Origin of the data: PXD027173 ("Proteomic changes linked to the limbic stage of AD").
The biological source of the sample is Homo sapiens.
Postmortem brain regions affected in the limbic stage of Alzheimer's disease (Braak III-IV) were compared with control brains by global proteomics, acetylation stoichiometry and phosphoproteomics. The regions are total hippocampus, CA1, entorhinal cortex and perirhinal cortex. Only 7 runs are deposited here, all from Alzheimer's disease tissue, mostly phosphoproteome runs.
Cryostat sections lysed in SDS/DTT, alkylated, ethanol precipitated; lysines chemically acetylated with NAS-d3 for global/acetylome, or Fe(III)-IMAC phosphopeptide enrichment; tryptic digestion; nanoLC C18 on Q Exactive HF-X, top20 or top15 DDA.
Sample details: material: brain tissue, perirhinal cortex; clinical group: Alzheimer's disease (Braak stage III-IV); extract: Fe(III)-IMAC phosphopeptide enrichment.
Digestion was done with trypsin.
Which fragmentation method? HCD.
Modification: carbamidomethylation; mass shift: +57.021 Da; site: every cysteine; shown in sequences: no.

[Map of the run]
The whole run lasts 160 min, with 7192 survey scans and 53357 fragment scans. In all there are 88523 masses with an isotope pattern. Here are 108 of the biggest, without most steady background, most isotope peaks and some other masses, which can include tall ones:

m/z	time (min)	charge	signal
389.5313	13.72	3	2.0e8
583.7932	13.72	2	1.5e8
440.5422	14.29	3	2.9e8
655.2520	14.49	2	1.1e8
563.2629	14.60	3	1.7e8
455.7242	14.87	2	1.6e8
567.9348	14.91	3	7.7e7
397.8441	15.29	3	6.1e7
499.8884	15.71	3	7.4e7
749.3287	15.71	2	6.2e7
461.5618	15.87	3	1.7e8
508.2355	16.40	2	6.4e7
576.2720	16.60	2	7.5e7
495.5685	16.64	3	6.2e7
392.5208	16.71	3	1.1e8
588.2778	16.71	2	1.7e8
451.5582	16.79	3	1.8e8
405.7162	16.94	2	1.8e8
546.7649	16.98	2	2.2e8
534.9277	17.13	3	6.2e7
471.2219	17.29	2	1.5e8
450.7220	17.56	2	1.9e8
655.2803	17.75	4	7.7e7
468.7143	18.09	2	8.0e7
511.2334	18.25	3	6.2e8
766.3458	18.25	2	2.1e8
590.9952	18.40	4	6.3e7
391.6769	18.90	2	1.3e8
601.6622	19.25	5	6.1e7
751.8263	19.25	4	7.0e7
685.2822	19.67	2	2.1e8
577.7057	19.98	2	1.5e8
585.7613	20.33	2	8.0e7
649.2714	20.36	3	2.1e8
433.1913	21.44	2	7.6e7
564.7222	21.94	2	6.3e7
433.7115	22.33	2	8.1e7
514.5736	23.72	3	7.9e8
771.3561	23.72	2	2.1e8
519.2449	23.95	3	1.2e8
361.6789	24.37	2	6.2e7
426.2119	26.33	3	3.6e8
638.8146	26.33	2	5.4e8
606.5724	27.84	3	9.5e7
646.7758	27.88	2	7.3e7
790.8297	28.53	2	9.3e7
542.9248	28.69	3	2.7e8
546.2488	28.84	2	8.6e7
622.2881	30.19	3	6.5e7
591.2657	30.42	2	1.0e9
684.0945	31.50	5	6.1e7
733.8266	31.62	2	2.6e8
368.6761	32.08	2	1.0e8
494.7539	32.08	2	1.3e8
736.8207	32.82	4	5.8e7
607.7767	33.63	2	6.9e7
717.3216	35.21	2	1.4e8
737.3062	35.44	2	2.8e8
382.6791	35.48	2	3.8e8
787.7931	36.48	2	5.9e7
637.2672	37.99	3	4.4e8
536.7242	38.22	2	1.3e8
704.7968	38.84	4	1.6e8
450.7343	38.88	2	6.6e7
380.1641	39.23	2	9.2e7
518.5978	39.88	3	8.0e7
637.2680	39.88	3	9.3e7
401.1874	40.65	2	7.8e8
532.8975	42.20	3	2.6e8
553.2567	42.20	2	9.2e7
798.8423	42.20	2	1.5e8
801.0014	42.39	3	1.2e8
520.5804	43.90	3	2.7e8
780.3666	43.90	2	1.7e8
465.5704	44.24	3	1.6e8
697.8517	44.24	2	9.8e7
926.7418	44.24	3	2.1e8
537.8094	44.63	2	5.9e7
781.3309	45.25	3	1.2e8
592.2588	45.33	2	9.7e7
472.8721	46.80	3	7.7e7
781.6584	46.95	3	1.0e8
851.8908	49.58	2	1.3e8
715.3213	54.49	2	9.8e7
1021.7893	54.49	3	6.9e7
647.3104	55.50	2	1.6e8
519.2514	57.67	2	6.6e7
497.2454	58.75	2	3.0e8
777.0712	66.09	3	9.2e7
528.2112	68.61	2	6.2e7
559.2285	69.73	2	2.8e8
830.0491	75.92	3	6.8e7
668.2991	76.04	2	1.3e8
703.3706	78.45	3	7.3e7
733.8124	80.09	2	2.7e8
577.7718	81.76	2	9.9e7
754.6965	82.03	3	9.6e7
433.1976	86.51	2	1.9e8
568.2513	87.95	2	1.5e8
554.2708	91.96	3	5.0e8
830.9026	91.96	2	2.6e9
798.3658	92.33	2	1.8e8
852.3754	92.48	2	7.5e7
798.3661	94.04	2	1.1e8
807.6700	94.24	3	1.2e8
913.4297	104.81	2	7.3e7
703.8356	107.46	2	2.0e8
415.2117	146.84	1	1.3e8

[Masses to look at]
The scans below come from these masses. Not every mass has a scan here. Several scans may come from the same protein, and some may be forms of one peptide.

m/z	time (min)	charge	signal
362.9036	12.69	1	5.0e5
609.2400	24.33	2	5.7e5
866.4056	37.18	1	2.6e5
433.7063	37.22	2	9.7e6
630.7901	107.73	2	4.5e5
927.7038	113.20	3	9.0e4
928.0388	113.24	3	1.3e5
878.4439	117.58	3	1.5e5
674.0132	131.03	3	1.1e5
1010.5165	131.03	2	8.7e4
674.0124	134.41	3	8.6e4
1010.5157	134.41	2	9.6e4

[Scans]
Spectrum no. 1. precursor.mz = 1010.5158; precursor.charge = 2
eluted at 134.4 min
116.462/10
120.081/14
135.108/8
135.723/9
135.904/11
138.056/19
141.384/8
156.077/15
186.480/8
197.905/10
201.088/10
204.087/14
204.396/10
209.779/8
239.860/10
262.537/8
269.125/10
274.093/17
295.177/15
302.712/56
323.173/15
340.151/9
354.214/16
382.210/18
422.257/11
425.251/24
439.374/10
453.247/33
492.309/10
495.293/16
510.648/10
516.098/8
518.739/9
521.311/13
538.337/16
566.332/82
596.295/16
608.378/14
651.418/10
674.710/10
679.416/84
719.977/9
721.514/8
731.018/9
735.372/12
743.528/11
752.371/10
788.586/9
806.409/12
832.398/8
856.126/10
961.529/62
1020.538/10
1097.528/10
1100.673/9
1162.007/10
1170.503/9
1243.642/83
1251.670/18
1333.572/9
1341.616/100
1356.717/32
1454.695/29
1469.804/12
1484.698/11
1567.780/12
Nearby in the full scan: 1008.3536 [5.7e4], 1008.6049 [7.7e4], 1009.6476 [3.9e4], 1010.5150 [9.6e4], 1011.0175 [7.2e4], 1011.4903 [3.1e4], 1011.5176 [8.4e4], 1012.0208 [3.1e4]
Top candidate: APGGGLILPGS[Phospho]LTASLECVK (confidence 0.85); or APGGGLILPGSLT[Phospho]ASLECVK (confidence 0.05)
The peaks do not settle the modification site.
Source protein: APC membrane recruitment protein 2 (AMER2, Q8N7J2)
Peak identities (first sequence):
- y6+, 735.37
- y7+, 806.41
- y9+, 1020.54
- y12+, 1341.62
- y13+, 1454.70
- y14+, 1567.78
- b6+, 453.25
- b7+, 566.33
- b8+, 679.42
- y10-NH3+, 1170.50
- y12-H3PO4+, 1243.64
- y13-H3PO4+, 1356.72
- y14-H3PO4+, 1469.80
- a6+, 425.25
- a7+, 538.34
- a8+, 651.42
- precursor-H3PO4++, 961.53
- int(PGGG), 269.13
- int(PGGGL), 382.21
- int(PGGGLI), 495.29

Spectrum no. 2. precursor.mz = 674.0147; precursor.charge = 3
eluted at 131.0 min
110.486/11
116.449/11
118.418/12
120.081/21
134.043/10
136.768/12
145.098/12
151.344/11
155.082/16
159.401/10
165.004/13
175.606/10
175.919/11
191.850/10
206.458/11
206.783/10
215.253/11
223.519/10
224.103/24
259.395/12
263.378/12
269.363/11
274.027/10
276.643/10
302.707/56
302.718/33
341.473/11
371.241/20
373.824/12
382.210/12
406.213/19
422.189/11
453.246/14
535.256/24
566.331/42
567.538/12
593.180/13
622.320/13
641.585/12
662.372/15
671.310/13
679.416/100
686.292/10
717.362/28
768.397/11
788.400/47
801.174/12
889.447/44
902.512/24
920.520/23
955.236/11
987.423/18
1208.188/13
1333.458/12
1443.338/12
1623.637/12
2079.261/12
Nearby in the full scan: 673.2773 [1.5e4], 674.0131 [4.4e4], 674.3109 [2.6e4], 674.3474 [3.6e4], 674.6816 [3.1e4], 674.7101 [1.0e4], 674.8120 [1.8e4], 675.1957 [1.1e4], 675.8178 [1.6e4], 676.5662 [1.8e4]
The same neutral mass as scan 1, in a different charge state, but 3 min earlier. A modification may sit on another residue here, which would move the fragments between the two sites. Recurring here: that scan's b6+, b7+ and b8+.
Top candidate: APGGGLILPGSLTAS[Phospho]LECVK (confidence 0.90)
Source protein: APC membrane recruitment protein 2 (AMER2, Q8N7J2)
Peak identities:
- y3+, 406.21
- y4+, 535.26
- y8+, 987.42
- y12++, 671.31
- b6+, 453.25
- b7+, 566.33
- b8+, 679.42
- b11+, 920.52
- y6-H3PO4+, 717.36
- y7-H3PO4+, 788.40
- y8-H3PO4+, 889.45
- y12-H3PO4++, 622.32
- b11-H2O+, 902.51
- int(PG), 155.08
- int(PGGGL), 382.21

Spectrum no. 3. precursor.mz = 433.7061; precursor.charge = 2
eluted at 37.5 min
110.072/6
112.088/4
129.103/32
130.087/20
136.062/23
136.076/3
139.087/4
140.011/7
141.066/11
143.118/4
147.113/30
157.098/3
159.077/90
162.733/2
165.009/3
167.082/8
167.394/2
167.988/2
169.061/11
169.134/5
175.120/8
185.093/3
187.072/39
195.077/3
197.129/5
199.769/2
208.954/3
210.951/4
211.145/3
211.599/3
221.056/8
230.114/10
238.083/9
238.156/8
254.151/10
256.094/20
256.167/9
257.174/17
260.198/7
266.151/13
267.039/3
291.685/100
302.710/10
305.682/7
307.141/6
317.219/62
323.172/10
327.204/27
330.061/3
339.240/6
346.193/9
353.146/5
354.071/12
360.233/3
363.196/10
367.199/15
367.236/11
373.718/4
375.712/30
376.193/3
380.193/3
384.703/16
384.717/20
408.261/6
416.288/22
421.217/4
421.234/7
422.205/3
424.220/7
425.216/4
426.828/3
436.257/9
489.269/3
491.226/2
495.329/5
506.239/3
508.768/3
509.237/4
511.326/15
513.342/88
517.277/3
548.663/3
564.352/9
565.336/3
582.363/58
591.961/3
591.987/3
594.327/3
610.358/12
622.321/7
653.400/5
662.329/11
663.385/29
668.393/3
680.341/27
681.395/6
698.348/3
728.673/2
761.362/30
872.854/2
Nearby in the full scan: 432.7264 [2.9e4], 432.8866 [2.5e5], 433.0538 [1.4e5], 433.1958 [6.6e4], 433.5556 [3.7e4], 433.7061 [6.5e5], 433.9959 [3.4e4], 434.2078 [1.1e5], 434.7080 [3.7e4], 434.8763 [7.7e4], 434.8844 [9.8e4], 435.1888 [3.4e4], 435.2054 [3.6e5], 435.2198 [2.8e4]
Top candidate: DAS[Phospho]PVGIK (confidence 0.99)
Source protein: Voltage-dependent calcium channel gamma-2 subunit (CACNG2, Q9Y698)
Peak identities:
- y1+, 147.11
- y2+, 260.20
- y3+, 317.22
- y4+, 416.29
- y5+, 513.34
- y5++, 257.17
- y6+, 680.34
- y7++, 376.19
- b2+, 187.07
- b3+, 354.07
- y1-H2O+, 129.10
- y1-NH3+, 130.09
- y6-H3PO4+, 582.36
- y6-H2O+, 662.33
- y6-H3PO4++, 291.69
- y7-H3PO4+, 653.40
- y7-H3PO4++, 327.20
- b2-H2O+, 169.06
- b3-H3PO4+, 256.09
- b4-H3PO4+, 353.15
- b6-H3PO4+, 509.24
- b7-H3PO4+, 622.32
- a2+, 159.08
- precursor-H3PO4++, 384.72
- int(VG), 157.10
- int(PV-CO), 169.13
- int(PV), 197.13
- int(PVG), 254.15
- int(PVGI), 367.24

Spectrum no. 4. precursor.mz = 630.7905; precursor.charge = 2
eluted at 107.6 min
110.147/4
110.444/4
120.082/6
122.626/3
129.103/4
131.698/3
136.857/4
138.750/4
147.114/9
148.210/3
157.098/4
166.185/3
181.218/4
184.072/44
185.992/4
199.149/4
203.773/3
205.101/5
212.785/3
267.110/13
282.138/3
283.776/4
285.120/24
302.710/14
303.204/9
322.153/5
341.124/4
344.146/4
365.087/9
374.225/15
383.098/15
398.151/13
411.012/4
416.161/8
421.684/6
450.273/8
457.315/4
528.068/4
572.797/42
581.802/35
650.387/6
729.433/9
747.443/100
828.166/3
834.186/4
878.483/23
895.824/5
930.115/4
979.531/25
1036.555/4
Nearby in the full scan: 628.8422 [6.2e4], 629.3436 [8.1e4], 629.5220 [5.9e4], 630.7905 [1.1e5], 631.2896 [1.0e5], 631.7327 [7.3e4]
Top candidate: S[Phospho]GGTMPSIFGVK (confidence 0.99)
Source protein: APC membrane recruitment protein 2 (AMER2, Q8N7J2)
Peak identities:
- y1+, 147.11
- y3+, 303.20
- y4+, 450.27
- y6+, 650.39
- y7+, 747.44
- y7++, 374.23
- y8+, 878.48
- y9+, 979.53
- y10+, 1036.56
- b4+, 383.10
- y1-H2O+, 129.10
- y7-H2O+, 729.43
- b3-H3PO4+, 184.07
- b4-H3PO4+, 285.12
- b4-H2O+, 365.09
- b5-H3PO4+, 416.16
- precursor-H3PO4++, 581.80
- int(GV), 157.10
- immonium F, 120.08

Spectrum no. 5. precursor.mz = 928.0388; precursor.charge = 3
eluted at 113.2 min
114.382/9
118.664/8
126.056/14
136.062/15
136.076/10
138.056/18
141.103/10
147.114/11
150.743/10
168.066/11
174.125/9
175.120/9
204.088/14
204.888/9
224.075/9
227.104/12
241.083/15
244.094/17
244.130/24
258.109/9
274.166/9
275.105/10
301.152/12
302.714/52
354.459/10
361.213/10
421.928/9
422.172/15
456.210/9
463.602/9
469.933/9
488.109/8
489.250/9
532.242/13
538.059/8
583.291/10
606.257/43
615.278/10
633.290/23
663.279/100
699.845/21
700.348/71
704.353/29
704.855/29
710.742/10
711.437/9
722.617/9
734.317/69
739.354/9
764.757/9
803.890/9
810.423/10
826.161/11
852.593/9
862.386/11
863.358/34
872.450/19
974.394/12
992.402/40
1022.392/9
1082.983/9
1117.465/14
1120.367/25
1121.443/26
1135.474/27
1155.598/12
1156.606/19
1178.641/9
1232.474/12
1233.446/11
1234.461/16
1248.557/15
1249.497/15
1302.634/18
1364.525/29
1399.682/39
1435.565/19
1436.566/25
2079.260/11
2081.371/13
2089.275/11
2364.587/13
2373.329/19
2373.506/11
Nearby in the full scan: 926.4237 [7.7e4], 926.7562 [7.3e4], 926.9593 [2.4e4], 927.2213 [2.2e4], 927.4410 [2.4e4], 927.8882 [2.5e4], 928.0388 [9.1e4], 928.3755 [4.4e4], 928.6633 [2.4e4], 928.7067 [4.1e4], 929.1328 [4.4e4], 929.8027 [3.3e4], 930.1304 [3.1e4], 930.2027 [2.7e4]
Top candidate: S[Phospho]FDSLTGCGDIIADQEEEAGPSCDK picked at isotope +1 (confidence 0.60); or SFDS[Phospho]LTGCGDIIADQEEEAGPSCDK picked at isotope +1 (confidence 0.35); or SFDSLT[Phospho]GCGDIIADQEEEAGPSCDK picked at isotope +1 (confidence 0.05)
The peaks do not settle the modification site.
Source protein: APC membrane recruitment protein 2 (AMER2, Q8N7J2)
Peak identities (first sequence):
- y1+, 147.11
- y3+, 422.17
- y5+, 606.26
- y6+, 663.28
- y7+, 734.32
- y8+, 863.36
- y9+, 992.40
- y10+, 1121.44
- y11+, 1249.50
- y12+, 1364.53
- y13+, 1435.57
- b10+, 1120.37
- b11+, 1233.45
- y2-H2O+, 244.13
- y9-H2O+, 974.39
- y11-NH3+, 1232.47
- b5-H3PO4+, 532.24
- b6-H3PO4+, 633.29
- b10-H3PO4+, 1022.39
- b11-H3PO4+, 1135.47
- b12-H3PO4+, 1248.56
- int(EAG), 258.11
- y13+ isotope, 1436.57

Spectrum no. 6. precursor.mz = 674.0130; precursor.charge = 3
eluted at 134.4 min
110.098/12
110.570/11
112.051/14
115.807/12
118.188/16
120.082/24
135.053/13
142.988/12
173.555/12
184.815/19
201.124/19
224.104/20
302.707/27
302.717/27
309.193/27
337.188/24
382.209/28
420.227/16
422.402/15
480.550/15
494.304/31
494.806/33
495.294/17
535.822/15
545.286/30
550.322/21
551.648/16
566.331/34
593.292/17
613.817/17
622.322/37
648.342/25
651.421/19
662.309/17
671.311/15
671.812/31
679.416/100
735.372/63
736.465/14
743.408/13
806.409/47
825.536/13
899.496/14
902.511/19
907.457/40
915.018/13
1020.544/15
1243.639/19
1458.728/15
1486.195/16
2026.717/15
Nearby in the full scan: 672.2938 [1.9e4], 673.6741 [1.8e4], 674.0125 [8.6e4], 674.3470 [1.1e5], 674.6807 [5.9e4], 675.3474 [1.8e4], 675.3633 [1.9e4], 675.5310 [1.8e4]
The same neutral mass as scan 1, at another charge and at about the same time. Shared peaks include that scan's b7+, b8+, y6+, y7+ and y9+.
Top candidate: APGGGLILPGS[Phospho]LTASLECVK (confidence 0.90)
Source protein: APC membrane recruitment protein 2 (AMER2, Q8N7J2)
Peak identities:
- y5+, 648.34
- y6+, 735.37
- y7+, 806.41
- y8+, 907.46
- y9+, 1020.54
- y12++, 671.31
- b7+, 566.33
- b8+, 679.42
- y10-H3PO4++, 545.29
- y12-H3PO4+, 1243.64
- y12-H3PO4++, 622.32
- y12-H2O++, 662.31
- b11-H3PO4+, 902.51
- a8+, 651.42
- int(PGGGL), 382.21
- int(PGGGLI), 495.29

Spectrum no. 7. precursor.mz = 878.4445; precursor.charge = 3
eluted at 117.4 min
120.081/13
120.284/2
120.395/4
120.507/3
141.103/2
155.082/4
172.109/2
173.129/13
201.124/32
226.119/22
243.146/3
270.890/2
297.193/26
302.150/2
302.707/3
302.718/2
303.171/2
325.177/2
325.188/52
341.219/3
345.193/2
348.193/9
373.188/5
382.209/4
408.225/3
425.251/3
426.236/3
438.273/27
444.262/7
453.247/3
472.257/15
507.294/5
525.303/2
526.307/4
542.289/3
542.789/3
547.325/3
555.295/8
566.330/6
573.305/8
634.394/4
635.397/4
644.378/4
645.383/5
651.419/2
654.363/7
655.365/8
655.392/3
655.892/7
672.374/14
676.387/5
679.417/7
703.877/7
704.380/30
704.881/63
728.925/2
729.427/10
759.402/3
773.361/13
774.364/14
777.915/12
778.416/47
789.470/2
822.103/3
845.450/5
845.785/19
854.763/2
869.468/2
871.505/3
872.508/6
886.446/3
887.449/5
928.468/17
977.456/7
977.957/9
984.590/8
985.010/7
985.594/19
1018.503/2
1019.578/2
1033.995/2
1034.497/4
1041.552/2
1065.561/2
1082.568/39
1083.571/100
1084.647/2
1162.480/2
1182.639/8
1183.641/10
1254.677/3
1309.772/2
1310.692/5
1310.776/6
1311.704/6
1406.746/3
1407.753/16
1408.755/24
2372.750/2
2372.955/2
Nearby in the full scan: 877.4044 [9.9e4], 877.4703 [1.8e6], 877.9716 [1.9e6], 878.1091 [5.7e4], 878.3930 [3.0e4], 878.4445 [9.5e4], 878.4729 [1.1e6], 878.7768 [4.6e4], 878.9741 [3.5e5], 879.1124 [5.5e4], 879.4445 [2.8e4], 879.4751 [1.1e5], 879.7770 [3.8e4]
Top candidate: APGGGLILPGSLTAS[Phospho]LECVKEETPR picked at isotope +1 (confidence 0.60); or APGGGLILPGSLT[Phospho]ASLECVKEETPR picked at isotope +1 (confidence 0.15); or APGGGLILPGS[Phospho]LTASLECVKEETPR picked at isotope +1 (confidence 0.10)
The peaks do not settle the modification site.
Source protein: APC membrane recruitment protein 2 (AMER2, Q8N7J2)
Peak identities (first sequence):
- y6+, 759.40
- y8+, 1018.50
- y17++, 977.46
- y18++, 1034.00
- b3+, 226.12
- b6+, 453.25
- b7+, 566.33
- b8+, 679.42
- y17-H3PO4++, 928.47
- y18-H3PO4++, 985.01
- y19-H3PO4++, 1041.55
- a2+, 141.10
- a6+, 425.25
- a8+, 651.42
- precursor-H3PO4+++, 845.45
- precursor-H3PO4+++ isotope, 845.79
- y17++ isotope, 977.96
- y18++ isotope, 1034.50

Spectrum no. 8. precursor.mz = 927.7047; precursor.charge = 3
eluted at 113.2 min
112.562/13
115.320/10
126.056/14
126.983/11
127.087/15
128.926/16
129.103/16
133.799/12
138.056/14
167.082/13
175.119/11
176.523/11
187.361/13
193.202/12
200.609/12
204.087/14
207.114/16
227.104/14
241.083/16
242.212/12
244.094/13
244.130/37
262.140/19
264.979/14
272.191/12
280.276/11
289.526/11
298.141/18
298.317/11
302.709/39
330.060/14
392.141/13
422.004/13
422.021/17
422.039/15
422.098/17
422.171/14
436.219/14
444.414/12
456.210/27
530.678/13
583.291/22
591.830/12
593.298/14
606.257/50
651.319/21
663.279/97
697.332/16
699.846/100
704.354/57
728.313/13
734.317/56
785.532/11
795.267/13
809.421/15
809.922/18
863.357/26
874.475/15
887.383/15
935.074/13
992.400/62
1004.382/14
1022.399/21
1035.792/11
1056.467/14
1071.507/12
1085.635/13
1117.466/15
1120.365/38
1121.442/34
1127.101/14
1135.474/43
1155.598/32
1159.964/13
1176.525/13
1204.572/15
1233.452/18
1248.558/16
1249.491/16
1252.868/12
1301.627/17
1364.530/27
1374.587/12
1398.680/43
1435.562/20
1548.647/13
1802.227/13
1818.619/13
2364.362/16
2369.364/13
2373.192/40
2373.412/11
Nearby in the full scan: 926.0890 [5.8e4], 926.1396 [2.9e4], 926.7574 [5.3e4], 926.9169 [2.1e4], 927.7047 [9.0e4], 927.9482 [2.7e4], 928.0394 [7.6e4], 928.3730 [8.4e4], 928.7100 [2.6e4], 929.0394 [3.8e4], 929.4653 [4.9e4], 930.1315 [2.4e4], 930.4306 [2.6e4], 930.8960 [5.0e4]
Top candidate: S[Phospho]FDSLTGCGDIIADQEEEAGPSCDK (confidence 0.75); or SFDS[Phospho]LTGCGDIIADQEEEAGPSCDK (confidence 0.15)
The peaks do not settle the modification site.
Source protein: APC membrane recruitment protein 2 (AMER2, Q8N7J2)
Peak identities (first sequence):
- y2+, 262.14
- y3+, 422.17
- y5+, 606.26
- y6+, 663.28
- y7+, 734.32
- y8+, 863.36
- y9+, 992.40
- y10+, 1121.44
- y11+, 1249.49
- y12+, 1364.53
- y13+, 1435.56
- y14+, 1548.65
- b10+, 1120.37
- b11+, 1233.45
- y1-H2O+, 129.10
- y2-H2O+, 244.13
- b10-H3PO4+, 1022.40
- b11-H3PO4+, 1135.47
- b12-H3PO4+, 1248.56

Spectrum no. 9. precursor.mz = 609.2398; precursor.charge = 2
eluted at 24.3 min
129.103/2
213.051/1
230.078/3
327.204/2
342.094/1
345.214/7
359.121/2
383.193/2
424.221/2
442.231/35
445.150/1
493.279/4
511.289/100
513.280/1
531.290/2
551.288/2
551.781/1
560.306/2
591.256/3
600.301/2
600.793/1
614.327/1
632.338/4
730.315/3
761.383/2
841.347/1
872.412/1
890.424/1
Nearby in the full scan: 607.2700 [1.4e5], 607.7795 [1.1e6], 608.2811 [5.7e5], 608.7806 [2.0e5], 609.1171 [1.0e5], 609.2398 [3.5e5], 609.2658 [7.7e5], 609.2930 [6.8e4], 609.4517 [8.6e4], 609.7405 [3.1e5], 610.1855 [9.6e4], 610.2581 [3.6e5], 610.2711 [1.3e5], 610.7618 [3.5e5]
Top candidate: DNEETSSLS[Phospho]R (confidence 0.30); or DNEETS[Phospho]SLSR (confidence 0.25); or DNEETSS[Phospho]LSR (confidence 0.25); or DNEET[Phospho]SSLSR (confidence 0.05)
The peaks do not settle the modification site.
Source protein: APC membrane recruitment protein 2 (AMER2, Q8N7J2)
Peak identities (first sequence):
- y6+, 730.32
- b2+, 230.08
- b3+, 359.12
- y5-H3PO4+, 531.29
- y6-H3PO4+, 632.34
- y7-H3PO4+, 761.38
- y7-H2O+, 841.35
- y8-H3PO4+, 890.42
- b2-NH3+, 213.05
- b3-NH3+, 342.09

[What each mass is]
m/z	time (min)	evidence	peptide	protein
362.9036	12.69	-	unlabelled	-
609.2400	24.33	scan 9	DNEETSSLS[Phospho]R (site uncertain)	AMER2
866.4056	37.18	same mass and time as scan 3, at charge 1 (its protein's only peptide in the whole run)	DAS[Phospho]PVGIK	CACNG2 (rests on one peptide)
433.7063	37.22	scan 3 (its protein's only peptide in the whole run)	DAS[Phospho]PVGIK	CACNG2 (rests on one peptide)
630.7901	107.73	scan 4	S[Phospho]GGTMPSIFGVK	AMER2
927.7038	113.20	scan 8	S[Phospho]FDSLTGCGDIIADQEEEAGPSCDK (site uncertain)	AMER2
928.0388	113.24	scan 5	S[Phospho]FDSLTGCGDIIADQEEEAGPSCDK picked at isotope +1 (site uncertain)	AMER2
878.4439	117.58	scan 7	APGGGLILPGSLTAS[Phospho]LECVKEETPR picked at isotope +1 (site uncertain)	AMER2
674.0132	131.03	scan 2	APGGGLILPGSLTAS[Phospho]LECVK	AMER2
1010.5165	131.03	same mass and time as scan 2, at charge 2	APGGGLILPGSLTAS[Phospho]LECVK	AMER2
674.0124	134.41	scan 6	APGGGLILPGS[Phospho]LTASLECVK	AMER2
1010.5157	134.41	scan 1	APGGGLILPGS[Phospho]LTASLECVK (site uncertain)	AMER2

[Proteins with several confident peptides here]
- Scans 1, 2, 4, 5, 6, 7, 8 and 9: 5 peptides of APC membrane recruitment protein 2 (AMER2, Q8N7J2). These scans cover residues 76-87, 219-243, 374-398 and 574-583 of its 671 residues.